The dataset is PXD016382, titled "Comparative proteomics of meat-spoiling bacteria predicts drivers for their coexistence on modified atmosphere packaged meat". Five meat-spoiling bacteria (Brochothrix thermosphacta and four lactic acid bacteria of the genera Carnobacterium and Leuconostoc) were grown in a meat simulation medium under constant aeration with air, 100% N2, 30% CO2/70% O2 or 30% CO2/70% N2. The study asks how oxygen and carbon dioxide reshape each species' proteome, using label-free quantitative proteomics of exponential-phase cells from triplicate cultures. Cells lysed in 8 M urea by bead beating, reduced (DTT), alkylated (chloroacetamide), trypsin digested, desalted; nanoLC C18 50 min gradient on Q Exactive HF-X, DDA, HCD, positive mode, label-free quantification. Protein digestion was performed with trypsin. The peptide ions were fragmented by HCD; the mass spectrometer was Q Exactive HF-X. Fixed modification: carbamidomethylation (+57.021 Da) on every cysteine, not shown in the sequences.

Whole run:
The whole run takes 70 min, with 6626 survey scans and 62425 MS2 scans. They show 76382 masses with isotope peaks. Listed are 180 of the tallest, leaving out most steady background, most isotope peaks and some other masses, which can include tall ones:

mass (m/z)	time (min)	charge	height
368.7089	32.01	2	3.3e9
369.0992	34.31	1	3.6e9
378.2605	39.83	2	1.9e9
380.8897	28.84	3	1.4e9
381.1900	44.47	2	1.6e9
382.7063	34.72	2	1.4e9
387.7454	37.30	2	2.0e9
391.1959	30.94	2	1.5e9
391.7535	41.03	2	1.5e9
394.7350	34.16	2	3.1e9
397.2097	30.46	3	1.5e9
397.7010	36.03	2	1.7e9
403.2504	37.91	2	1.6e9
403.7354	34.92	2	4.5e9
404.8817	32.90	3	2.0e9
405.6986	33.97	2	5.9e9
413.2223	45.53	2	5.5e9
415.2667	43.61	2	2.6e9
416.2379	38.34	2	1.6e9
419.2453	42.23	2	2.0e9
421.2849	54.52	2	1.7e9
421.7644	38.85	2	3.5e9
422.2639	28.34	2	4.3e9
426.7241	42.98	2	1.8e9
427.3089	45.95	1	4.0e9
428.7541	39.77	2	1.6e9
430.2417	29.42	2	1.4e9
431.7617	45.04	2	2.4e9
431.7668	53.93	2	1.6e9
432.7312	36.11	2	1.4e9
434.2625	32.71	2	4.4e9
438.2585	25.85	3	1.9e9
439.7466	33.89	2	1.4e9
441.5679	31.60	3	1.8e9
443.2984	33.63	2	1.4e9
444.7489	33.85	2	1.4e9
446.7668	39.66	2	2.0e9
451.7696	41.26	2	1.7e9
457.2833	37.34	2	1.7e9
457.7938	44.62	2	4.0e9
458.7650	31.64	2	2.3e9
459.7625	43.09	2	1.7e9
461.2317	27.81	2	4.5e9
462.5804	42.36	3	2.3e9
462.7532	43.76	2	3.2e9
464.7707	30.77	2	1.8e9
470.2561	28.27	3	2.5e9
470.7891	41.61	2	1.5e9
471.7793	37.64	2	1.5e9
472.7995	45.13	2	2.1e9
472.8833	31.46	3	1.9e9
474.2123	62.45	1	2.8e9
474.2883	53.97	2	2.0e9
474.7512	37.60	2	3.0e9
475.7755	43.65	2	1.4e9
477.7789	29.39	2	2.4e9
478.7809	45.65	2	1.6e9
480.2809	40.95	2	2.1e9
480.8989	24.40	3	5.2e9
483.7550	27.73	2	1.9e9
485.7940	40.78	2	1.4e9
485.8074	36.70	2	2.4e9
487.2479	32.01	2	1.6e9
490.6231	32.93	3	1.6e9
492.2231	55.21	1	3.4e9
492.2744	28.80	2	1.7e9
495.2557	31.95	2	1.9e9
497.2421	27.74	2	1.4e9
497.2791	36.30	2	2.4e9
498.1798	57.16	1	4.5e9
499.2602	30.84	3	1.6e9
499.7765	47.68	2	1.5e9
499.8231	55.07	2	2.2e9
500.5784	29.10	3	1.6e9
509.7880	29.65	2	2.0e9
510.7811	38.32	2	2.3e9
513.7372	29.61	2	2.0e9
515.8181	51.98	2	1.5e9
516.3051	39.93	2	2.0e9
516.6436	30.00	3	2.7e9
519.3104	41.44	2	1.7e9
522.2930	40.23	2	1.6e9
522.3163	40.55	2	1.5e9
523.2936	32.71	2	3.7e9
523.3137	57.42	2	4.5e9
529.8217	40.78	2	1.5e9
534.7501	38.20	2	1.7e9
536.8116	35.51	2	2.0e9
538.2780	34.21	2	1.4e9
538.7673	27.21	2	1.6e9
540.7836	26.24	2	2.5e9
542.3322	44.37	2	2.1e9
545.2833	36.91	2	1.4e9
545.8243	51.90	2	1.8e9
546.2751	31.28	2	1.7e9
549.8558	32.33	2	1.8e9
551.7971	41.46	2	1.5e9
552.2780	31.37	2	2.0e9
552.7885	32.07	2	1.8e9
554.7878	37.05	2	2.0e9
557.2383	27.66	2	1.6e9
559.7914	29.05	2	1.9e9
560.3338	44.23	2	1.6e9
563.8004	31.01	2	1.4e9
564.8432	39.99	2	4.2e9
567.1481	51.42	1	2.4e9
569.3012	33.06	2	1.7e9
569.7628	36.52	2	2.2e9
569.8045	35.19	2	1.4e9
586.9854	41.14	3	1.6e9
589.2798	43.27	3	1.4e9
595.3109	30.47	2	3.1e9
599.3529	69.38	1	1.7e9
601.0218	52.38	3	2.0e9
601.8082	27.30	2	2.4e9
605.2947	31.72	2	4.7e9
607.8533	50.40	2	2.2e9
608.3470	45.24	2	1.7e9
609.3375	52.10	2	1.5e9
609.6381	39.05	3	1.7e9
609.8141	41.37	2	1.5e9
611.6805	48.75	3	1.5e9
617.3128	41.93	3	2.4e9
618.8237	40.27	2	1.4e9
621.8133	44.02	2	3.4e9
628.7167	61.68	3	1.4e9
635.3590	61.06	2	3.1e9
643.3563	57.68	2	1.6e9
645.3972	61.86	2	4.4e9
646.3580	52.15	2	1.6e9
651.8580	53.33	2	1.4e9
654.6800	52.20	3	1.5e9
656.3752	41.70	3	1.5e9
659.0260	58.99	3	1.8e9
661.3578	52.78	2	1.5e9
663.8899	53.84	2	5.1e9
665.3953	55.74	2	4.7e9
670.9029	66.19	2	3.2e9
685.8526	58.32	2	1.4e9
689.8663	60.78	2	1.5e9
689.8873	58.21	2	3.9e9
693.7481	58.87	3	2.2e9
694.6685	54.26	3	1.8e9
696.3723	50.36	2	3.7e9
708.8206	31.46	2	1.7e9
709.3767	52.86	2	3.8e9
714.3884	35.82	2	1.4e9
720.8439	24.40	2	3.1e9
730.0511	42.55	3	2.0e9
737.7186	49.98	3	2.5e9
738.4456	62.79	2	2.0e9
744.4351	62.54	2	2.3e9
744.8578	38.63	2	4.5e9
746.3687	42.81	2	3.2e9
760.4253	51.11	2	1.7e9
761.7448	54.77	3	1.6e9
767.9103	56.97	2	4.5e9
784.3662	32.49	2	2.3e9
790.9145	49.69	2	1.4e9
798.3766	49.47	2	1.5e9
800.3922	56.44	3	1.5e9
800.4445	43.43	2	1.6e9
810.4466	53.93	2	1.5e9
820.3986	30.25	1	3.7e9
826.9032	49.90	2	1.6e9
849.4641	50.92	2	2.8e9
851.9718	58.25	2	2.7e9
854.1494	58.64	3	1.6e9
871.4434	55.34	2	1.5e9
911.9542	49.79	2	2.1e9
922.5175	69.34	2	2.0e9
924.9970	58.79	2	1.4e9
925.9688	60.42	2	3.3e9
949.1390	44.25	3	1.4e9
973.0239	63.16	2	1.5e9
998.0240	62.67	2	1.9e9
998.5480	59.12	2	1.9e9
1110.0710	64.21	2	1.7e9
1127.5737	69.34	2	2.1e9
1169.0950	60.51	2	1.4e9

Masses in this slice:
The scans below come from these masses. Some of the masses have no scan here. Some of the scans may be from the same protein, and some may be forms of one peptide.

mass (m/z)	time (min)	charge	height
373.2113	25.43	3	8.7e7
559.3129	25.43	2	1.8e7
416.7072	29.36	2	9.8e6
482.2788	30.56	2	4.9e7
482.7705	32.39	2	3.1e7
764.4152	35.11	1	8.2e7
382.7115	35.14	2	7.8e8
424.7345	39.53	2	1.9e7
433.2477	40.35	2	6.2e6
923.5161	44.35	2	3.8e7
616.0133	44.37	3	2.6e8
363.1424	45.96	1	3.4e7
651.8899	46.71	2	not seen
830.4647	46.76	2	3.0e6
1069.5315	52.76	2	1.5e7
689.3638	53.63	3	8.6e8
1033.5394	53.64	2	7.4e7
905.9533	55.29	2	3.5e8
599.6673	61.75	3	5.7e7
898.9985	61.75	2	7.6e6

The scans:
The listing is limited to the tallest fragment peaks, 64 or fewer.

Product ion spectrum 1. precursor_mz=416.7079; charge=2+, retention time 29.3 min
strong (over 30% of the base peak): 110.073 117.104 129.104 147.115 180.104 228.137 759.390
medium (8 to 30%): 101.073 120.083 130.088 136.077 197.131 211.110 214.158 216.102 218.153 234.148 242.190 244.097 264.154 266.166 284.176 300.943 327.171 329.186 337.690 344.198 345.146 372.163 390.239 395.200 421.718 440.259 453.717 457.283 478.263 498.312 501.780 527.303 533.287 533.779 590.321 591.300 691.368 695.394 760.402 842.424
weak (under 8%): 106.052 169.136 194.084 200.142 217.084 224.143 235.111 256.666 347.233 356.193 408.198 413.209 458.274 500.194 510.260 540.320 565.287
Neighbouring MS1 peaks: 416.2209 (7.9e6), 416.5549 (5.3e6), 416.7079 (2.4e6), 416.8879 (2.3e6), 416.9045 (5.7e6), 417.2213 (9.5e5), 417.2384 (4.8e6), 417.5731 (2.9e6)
Matched peaks:
mz,ion
147.115,y1 +K
234.148,y2 +S
390.239,y4 +GV
527.303,y5 +H
264.154,y5++
337.690,y6++ +F
500.194,b4
129.104,y1-H2O
130.088,y1-NH3
110.073,immonium H
120.083,immonium F
Proposed sequence: (+43.01)-DFHGVSK (0.85); alternatively another sequence or form (0.15)

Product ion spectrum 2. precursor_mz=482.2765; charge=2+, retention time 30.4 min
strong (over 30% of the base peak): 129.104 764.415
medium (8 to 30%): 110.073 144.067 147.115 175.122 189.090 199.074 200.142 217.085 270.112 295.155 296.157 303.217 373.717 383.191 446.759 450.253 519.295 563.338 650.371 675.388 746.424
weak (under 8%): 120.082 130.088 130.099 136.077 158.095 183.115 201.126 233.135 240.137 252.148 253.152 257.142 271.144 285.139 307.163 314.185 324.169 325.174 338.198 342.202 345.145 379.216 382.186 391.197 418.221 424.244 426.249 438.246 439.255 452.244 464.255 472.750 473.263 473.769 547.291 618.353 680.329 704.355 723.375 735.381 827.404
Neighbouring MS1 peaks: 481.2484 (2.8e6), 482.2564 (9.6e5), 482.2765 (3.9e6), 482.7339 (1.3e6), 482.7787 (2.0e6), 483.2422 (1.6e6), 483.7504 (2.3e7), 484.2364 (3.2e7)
Matched peaks:
mz,ion
175.122,y1 +R
379.216,y3 +GF
450.253,y4 +A
563.338,y5 +I
650.371,y6 +S
764.415,y7 +N
446.759,y8++ +K
200.142,b2 +AK
314.185,b3 +N
158.095,y1-NH3
438.246,y8-NH3++
183.115,b2-NH3
473.769,precursor-NH3++
120.082,immonium F
Proposed sequence: AKNSIAGFR (0.90)

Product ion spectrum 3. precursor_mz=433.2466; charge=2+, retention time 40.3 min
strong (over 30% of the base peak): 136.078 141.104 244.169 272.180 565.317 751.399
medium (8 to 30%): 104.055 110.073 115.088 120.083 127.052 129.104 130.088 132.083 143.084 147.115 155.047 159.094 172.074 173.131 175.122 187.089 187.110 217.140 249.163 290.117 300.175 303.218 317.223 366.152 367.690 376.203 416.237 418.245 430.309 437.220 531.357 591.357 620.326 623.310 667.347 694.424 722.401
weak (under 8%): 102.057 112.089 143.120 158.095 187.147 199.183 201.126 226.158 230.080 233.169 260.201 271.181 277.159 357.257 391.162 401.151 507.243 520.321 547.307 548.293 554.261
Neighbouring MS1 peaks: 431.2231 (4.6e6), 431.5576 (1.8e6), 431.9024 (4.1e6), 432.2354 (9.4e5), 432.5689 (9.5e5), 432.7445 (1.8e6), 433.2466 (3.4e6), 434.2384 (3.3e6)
Matched peaks:
mz,ion
147.115,y1 +K
260.201,y2 +I
317.223,y3 +G
430.309,y4 +L
531.357,y5 +T
694.424,y6 +Y
172.074,b2 +GN
129.104,y1-H2O
130.088,y1-NH3
155.047,b2-NH3
136.078,immonium Y
Proposed sequence: GNYTLGIK (0.99)

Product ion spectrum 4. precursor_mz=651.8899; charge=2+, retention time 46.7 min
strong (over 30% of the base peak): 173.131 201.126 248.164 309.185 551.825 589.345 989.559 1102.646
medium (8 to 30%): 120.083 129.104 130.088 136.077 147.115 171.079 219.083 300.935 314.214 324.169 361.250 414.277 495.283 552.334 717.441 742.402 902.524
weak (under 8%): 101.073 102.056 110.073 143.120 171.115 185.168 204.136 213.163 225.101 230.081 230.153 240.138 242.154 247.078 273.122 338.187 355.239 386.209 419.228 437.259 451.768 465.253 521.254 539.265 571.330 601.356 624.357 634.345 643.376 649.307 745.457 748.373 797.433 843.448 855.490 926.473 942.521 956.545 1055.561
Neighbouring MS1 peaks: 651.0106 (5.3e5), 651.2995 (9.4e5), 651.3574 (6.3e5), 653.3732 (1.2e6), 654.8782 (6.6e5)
Matched peaks:
mz,ion
147.115,y1 +K
248.164,y2 +T
361.250,y3 +I
589.345,y5 +PM
717.441,y6 +K
902.524,y8 +GQ
451.768,y8++
989.559,y9 +S
495.283,y9++
1102.646,y10 +I
551.825,y10++
601.356,y11++ +V
201.126,b2 +TV
314.214,b3 +I
942.521,b9
129.104,y1-H2O
130.088,y1-NH3
230.153,y2-H2O
571.330,y5-H2O
173.131,a2
643.376,precursor-NH3++
185.168,internal VI-CO
213.163,internal VI
273.122,internal SGQ
386.209,internal ISGQ
101.073,immonium Q
Proposed sequence: TVISGQKPMITK (0.90)

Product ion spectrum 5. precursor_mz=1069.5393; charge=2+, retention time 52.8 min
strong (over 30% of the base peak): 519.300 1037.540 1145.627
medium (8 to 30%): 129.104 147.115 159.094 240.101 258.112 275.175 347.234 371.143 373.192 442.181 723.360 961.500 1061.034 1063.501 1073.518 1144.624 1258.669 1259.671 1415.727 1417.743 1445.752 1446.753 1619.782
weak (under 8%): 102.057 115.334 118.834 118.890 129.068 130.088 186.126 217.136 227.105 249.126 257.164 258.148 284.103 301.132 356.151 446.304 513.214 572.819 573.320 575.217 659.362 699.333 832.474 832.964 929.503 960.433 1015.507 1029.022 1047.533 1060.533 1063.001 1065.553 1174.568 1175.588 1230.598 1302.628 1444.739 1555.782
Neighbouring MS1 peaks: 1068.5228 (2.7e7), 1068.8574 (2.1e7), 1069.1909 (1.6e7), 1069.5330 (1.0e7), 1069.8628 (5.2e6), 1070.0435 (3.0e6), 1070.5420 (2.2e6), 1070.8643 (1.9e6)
Matched peaks:
mz,ion
147.115,y1 +K
275.175,y2 +Q
519.300,y4 +PF
723.360,y6 +GM(+15.99)
1065.553,y9 +TQL
961.500,y16++
960.433,b8
1073.518,b9 +L
1174.568,b10 +T
1302.628,b11 +Q
1415.727,b12 +L
1619.782,b14 +GM(+15.99)
129.104,y1-H2O
130.088,y1-NH3
257.164,y2-H2O
258.148,y2-NH3
659.362,y6-CH4SO
1047.533,y9-H2O
929.503,y16-CH4SO++
1555.782,b14-CH4SO
1037.540,precursor-CH4SO++
1060.533,precursor-H2O++
1061.034,precursor-NH3++
373.192,internal PFQ
102.057,immonium E
Proposed sequence: TDEESRELLTQLGM(+15.99)PFQK (0.99)

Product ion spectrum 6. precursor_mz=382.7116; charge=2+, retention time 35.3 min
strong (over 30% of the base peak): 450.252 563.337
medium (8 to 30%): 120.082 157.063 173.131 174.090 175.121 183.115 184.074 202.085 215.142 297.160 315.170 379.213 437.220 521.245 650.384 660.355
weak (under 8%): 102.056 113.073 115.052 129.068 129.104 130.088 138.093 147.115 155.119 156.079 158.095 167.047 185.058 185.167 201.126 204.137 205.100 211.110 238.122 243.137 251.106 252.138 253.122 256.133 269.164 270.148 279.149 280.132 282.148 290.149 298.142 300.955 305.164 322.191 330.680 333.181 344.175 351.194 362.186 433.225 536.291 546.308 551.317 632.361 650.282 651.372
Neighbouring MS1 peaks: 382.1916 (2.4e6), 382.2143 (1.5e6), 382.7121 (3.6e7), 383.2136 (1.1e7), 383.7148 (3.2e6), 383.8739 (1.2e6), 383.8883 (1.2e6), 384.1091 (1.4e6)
Against scan 2, this peptide measures about 199.13 Da lighter. Shared peaks include scan 2's y1, y3, y4 and y5.
Matched peaks:
mz,ion
175.121,y1 +R
322.191,y2 +F
379.213,y3 +G
450.252,y4 +A
563.337,y5 +I
202.085,b2 +NS
315.170,b3 +I
158.095,y1-NH3
305.164,y2-NH3
362.186,y3-NH3
433.225,y4-NH3
546.308,y5-NH3
632.361,y6-H2O
184.074,b2-H2O
185.058,b2-NH3
297.160,b3-H2O
298.142,b3-NH3
174.090,a2
129.068,internal AG
173.131,internal SI-CO
183.115,internal SI-H2O
201.126,internal SI
205.100,internal GF
120.082,immonium F
Proposed sequence: NSIAGFR (0.99)

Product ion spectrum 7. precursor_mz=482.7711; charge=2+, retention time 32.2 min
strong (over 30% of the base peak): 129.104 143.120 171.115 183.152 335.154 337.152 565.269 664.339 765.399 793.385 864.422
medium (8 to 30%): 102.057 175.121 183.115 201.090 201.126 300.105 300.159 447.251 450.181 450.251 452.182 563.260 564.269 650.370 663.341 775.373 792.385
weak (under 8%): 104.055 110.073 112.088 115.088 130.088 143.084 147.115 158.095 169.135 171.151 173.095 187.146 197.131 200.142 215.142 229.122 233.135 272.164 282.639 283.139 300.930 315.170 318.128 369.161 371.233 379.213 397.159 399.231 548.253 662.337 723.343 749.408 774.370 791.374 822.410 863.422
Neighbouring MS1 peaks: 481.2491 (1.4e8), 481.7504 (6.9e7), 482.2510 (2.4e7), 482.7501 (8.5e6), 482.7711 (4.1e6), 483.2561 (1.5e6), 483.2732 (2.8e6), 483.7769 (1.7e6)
Relative to scan 2, the neutral mass is about 0.99 Da heavier. Recurring here: that scan's b2, y1, y3, y4 and y6. Moved by the same mass, divided by the ion's charge: that scan's b3 to 315.170, y7 to 765.399, y8++ to 447.251.
Matched peaks:
mz,ion
175.121,y1 +R
379.213,y3 +GF
450.251,y4 +A
650.370,y6 +SI
765.399,y7 +N(+0.98)
447.251,y8++ +K
200.142,b2 +AK
315.170,b3 +N(+0.98)
158.095,y1-NH3
183.115,b2-NH3
112.088,immonium R-NH3
Proposed sequence: AKN(+0.98)SIAGFR (0.90)

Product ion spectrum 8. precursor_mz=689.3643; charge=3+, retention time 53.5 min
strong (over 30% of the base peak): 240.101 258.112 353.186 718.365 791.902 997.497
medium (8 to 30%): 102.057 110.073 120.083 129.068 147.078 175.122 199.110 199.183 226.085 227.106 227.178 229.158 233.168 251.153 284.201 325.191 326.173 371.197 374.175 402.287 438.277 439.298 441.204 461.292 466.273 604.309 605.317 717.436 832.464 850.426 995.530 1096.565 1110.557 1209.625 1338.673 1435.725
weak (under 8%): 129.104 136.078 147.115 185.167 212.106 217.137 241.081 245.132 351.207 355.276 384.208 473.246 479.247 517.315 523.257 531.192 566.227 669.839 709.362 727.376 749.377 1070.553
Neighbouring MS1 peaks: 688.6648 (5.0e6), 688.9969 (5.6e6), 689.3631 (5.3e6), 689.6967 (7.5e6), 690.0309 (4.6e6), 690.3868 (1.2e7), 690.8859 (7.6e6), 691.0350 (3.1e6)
Matched peaks:
mz,ion
175.122,y1 +R
402.287,y3 +KV
517.315,y4 +D
717.436,y6 +TV
832.464,y7 +D
995.530,y8 +Y
1110.557,y9 +D
1209.625,y10 +V
605.317,y10++
1338.673,y11 +E
669.839,y11++
1435.725,y12 +P
718.365,y12++
791.902,y13++ +F
258.112,b2 +EQ
371.197,b3 +L
709.362,y12-H2O++
240.101,b2-H2O
353.186,b3-H2O
466.273,b4-H2O
102.057,a1
199.110,internal PE-CO
199.183,internal LI-CO
217.137,internal FP-CO
227.106,internal PE
227.178,internal LI
245.132,internal FP
326.173,internal PEV
374.175,internal FPE
441.204,internal PEVD
473.246,internal FPEV
120.083,immonium F
136.078,immonium Y
Proposed sequence: EQLIFPEVDYDTVDKVR (0.99)

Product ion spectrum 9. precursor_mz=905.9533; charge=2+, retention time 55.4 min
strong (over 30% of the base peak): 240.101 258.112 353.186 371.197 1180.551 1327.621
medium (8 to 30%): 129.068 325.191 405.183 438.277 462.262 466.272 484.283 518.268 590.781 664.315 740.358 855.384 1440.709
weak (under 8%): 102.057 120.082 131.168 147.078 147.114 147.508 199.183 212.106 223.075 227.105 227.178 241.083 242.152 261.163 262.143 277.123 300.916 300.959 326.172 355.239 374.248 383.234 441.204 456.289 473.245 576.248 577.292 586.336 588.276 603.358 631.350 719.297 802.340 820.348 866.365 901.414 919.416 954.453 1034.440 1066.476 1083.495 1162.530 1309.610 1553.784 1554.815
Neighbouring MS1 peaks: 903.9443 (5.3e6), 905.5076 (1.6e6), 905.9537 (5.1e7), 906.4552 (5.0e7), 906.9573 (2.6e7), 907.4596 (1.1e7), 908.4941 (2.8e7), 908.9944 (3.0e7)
Relative to scan 8, the neutral mass is about 255.18 Da lighter. Shared peaks include that scan's b2 and b3. Moved by the same mass: that scan's y4 to 262.143 (y2 here), y6 to 462.262 (y4 here), y7 to 577.292 (y5 here), y8 to 740.358 (y6 here), y9 to 855.384 (y7 here).
Matched peaks:
mz,ion
147.114,y1 +K
262.143,y2 +D
462.262,y4 +TV
577.292,y5 +D
740.358,y6 +Y
855.384,y7 +D
954.453,y8 +V
1083.495,y9 +E
1180.551,y10 +P
590.781,y10++
1327.621,y11 +F
664.315,y11++
1440.709,y12 +I
1553.784,y13 +L
258.112,b2 +EQ
371.197,b3 +L
484.283,b4 +I
631.350,b5 +F
1066.476,y9-NH3
1162.530,y10-H2O
1309.610,y11-H2O
240.101,b2-H2O
241.083,b2-NH3
353.186,b3-H2O
466.272,b4-H2O
102.057,a1
456.289,a4
603.358,a5
199.183,internal LI-CO
227.105,internal PE
227.178,internal LI
242.152,internal QL
261.163,internal IF
355.239,internal QLI
374.248,internal LIF
441.204,internal PEVD
473.245,internal FPEV
719.297,internal PEVDYD
120.082,immonium F
Proposed sequence: EQLIFPEVDYDTVDK (0.99)

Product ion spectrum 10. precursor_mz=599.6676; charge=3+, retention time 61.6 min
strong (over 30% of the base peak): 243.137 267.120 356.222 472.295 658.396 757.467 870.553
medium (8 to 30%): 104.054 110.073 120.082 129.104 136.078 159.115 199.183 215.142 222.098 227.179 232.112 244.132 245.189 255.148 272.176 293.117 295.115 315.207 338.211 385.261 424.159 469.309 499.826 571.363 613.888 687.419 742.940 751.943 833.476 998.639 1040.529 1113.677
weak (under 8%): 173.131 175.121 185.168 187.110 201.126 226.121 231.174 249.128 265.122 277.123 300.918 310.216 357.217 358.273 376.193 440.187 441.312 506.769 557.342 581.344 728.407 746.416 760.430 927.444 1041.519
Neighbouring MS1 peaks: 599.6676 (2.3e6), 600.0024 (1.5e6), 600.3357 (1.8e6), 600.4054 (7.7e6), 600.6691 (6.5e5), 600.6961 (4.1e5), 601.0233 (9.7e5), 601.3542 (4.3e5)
Matched peaks:
mz,ion
175.121,y1 +R
272.176,y2 +P
385.261,y3 +L
472.295,y4 +S
571.363,y5 +V
658.396,y6 +S
757.467,y7 +V
870.553,y8 +L
499.826,y9++ +K
1113.677,y10 +D
557.342,y10++
613.888,y11++ +L
687.419,y12++ +F
751.943,y13++ +E
833.476,y14++ +Y
295.115,b2 +MY
424.159,b3 +E
927.444,b7
1040.529,b8 +L
255.148,y2-NH3
742.940,y13-H2O++
267.120,a2
159.115,internal VS-CO
173.131,internal SL-CO
187.110,internal VS
201.126,internal SL
244.132,internal DK
249.128,internal EF-CO
265.122,internal YE-CO
277.123,internal EF
293.117,internal YE
357.217,internal LDK
376.193,internal FLD
440.187,internal YEF
104.054,immonium M
120.082,immonium F
136.078,immonium Y
Proposed sequence: MYEFLDKLVSVSLPR (0.99)

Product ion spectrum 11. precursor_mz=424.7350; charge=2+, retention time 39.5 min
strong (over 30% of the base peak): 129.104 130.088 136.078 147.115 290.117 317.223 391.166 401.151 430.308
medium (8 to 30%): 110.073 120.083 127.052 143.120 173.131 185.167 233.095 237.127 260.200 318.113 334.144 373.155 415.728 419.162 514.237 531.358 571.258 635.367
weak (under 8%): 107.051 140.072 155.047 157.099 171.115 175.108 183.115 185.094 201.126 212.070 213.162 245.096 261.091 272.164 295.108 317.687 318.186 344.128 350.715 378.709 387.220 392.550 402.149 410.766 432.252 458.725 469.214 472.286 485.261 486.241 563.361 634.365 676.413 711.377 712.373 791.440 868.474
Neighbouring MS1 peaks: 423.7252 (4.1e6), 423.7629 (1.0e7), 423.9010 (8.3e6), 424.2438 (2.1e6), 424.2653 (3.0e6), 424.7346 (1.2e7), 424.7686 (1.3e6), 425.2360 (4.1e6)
Relative to scan 3, this peptide measures about 17.02 Da lighter. The peaks in common include that scan's y1, y2, y3, y4 and y5. Shifted by that mass: scan 3's b2 to 155.047.
Matched peaks:
mz,ion
147.115,y1 +K
260.200,y2 +I
317.223,y3 +G
430.308,y4 +L
531.358,y5 +T
791.440,y7 +N(-17.03)Y
155.047,b2 +GN(-17.03)
318.113,b3 +Y
419.162,b4 +T
129.104,y1-H2O
130.088,y1-NH3
676.413,y6-H2O
387.220,y7-H2O++
401.151,b4-H2O
514.237,b5-H2O
571.258,b6-H2O
127.052,a2
290.117,a3
391.166,a4
415.728,precursor-H2O++
143.120,internal LG-CO
171.115,internal LG
233.095,internal N(-17.03)Y-CO
261.091,internal N(-17.03)Y
272.164,internal TLG
136.078,immonium Y
Proposed sequence: GN(-17.03)YTLGIK (0.75); alternatively another sequence or form (0.25)

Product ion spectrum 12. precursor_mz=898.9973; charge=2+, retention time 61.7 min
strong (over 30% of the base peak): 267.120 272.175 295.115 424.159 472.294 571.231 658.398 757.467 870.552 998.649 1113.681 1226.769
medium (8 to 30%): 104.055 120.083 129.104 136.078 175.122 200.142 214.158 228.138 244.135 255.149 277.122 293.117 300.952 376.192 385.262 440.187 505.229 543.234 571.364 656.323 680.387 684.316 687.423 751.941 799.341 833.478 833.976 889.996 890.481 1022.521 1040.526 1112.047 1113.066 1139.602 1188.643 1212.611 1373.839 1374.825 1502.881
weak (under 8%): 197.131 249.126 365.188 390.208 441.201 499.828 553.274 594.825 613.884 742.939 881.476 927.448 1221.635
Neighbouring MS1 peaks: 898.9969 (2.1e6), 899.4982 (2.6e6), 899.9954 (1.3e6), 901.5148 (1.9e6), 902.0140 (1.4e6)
Same neutral mass as scan 10, at another charge and at about the same time. Shared peaks include scan 10's y7, y8, y9++, y10, y11++, y12++, y13++ and y14++.
Matched peaks:
mz,ion
175.122,y1 +R
272.175,y2 +P
385.262,y3 +L
472.294,y4 +S
571.364,y5 +V
658.398,y6 +S
757.467,y7 +V
870.552,y8 +L
998.649,y9 +K
499.828,y9++
1113.681,y10 +D
1226.769,y11 +L
613.884,y11++
1373.839,y12 +F
687.423,y12++
1502.881,y13 +E
751.941,y13++
833.478,y14++ +Y
295.115,b2 +MY
424.159,b3 +E
571.231,b4 +F
684.316,b5 +L
799.341,b6 +D
927.448,b7 +K
1040.526,b8 +L
1139.602,b9 +V
255.149,y2-NH3
742.939,y13-H2O++
1022.521,b8-H2O
267.120,a2
543.234,a4
656.323,a5
889.996,precursor-H2O++
890.481,precursor-NH3++
244.135,internal DK
249.126,internal EF-CO
277.122,internal EF
293.117,internal YE
376.192,internal FLD
390.208,internal EFL
440.187,internal YEF
553.274,internal YEFL
104.055,immonium M
120.083,immonium F
136.078,immonium Y
833.976,y14++ isotope
Proposed sequence: MYEFLDKLVSVSLPR (0.99)

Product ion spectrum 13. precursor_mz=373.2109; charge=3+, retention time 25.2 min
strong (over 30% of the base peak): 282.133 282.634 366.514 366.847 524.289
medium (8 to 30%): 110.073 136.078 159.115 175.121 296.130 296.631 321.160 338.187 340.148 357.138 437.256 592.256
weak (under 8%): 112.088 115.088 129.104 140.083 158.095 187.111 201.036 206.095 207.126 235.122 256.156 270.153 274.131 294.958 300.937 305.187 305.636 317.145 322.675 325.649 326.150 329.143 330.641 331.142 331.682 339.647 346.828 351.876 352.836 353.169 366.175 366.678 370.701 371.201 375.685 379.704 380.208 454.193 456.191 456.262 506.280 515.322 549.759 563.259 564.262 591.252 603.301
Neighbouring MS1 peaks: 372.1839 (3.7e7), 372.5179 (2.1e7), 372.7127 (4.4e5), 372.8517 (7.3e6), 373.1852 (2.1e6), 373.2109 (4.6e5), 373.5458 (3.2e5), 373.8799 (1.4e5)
Matched peaks:
mz,ion
305.187,y3 +GTK
515.322,y5 +PI
331.682,y6++ +M(+15.99)
456.262,b4
603.301,b5 +M(+15.99)
129.104,y1-H2O
322.675,y6-H2O++
351.876,precursor-CH4SO+++
112.088,immonium R-NH3
Proposed sequence: LREGM(+15.99)PIGTK (0.90)

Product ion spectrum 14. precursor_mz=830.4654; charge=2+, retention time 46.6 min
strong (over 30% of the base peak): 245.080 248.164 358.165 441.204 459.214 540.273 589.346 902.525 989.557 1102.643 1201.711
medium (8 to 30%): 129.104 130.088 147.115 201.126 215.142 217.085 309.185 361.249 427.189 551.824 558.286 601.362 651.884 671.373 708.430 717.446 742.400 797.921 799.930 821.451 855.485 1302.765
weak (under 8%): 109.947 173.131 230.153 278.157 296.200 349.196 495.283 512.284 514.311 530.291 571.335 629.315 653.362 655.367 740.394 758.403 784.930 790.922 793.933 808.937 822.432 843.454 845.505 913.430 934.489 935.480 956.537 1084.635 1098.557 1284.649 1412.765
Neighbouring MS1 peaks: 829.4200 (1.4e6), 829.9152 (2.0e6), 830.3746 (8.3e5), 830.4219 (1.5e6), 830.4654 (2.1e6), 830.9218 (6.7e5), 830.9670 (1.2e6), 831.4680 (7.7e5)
Compared with scan 4, this peptide measures about 357.15 Da heavier. The peaks in common include that scan's y5, y6, y8, y9, y9++, y10, y10++ and y11++. Shifted by that mass: that scan's b2 to 558.286 (b5 here), b3 to 671.373 (b6 here).
Matched peaks:
mz,ion
147.115,y1 +K
248.164,y2 +T
361.249,y3 +I
589.346,y5 +PM
717.446,y6 +K
845.505,y7 +Q
902.525,y8 +G
989.557,y9 +S
495.283,y9++
1102.643,y10 +I
551.824,y10++
1201.711,y11 +V
601.362,y11++
1302.765,y12 +T
651.884,y12++
708.430,y13++ +L
245.080,b2 +DE
358.165,b3 +L
459.214,b4 +T
558.286,b5 +V
671.373,b6 +I
758.403,b7 +S
1412.765,b13
129.104,y1-H2O
130.088,y1-NH3
230.153,y2-H2O
571.335,y5-H2O
1084.635,y10-H2O
441.204,b4-H2O
540.273,b5-H2O
653.362,b6-H2O
740.394,b7-H2O
217.085,a2
530.291,a5
821.451,precursor-H2O++
173.131,internal TV-CO
201.126,internal TV
215.142,internal LT
Proposed sequence: DELTVISGQKPMITK (0.99)

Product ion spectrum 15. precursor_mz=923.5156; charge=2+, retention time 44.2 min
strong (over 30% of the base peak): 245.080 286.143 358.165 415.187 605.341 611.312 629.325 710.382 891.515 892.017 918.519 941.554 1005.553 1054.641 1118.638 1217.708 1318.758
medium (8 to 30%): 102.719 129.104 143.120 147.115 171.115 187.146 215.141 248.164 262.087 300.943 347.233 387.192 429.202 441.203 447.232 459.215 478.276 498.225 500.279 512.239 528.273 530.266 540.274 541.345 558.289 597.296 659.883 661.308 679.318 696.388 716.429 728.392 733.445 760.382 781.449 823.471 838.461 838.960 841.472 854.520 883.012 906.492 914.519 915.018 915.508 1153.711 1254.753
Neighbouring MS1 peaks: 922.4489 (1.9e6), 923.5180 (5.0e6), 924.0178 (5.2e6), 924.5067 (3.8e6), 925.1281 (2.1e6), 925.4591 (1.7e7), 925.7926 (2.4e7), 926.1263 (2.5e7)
Matched peaks:
mz,ion
147.115,y1 +K
248.164,y2 +T
605.341,y5 +PM(+15.99)I
918.519,y8 +GQK
1005.553,y9 +S
1118.638,y10 +I
1217.708,y11 +V
1318.758,y12 +T
659.883,y12++
716.429,y13++ +L
838.461,y15++ +DE
171.115,b2 +AV
286.143,b3 +D
415.187,b4 +E
528.273,b5 +L
629.325,b6 +T
728.392,b7 +V
841.472,b8 +I
129.104,y1-H2O
541.345,y5-CH4SO
854.520,y8-CH4SO
941.554,y9-CH4SO
1054.641,y10-CH4SO
1153.711,y11-CH4SO
1254.753,y12-CH4SO
611.312,b6-H2O
710.382,b7-H2O
823.471,b8-H2O
143.120,a2
387.192,a4
500.279,a5
891.515,precursor-CH4SO++
187.146,internal LT-CO
215.141,internal LT
245.080,internal DE
358.165,internal DEL
459.215,internal DELT
838.960,y15++ isotope
892.017,precursor-CH4SO++ isotope
Proposed sequence: AVDELTVISGQKPM(+15.99)ITK (0.99)

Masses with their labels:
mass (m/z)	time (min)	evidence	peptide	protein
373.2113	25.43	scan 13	LREGM(+15.99)PIGTK	rplE
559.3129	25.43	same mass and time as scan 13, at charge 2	LREGM(+15.99)PIGTK	rplE
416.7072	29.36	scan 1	(+43.01)-DFHGVSK	rplE
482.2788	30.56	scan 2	AKNSIAGFR	rplE
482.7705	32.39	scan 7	AKN(+0.98)SIAGFR	rplE
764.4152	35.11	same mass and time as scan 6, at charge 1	NSIAGFR	rplE
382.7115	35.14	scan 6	NSIAGFR	rplE
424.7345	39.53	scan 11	GN(-17.03)YTLGIK (uncertain)	rplE, if the peptide is right
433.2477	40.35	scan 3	GNYTLGIK	rplE
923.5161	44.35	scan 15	AVDELTVISGQKPM(+15.99)ITK	rplE
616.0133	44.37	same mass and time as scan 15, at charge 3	AVDELTVISGQKPM(+15.99)ITK	rplE
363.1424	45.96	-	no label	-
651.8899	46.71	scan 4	TVISGQKPMITK	rplE
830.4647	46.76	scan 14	DELTVISGQKPMITK	rplE
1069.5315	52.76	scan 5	TDEESRELLTQLGM(+15.99)PFQK	rplE
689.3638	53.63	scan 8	EQLIFPEVDYDTVDKVR	rplE
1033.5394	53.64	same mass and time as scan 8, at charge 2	EQLIFPEVDYDTVDKVR	rplE
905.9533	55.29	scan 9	EQLIFPEVDYDTVDK	rplE
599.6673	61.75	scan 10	MYEFLDKLVSVSLPR	rplE
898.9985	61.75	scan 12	MYEFLDKLVSVSLPR	rplE

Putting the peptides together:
- Scans 1, 2, 3, 4, 5, 6, 7, 8, 9, 10, 12, 13, 14 and 15: 12 peptides of Large ribosomal subunit protein uL5 (rplE, A0AAW9KBD3). These scans cover residues 53-88, 96-110, 113-119, 126-150 and 162-179 of its 179 residues. Scan 11 may belong here too.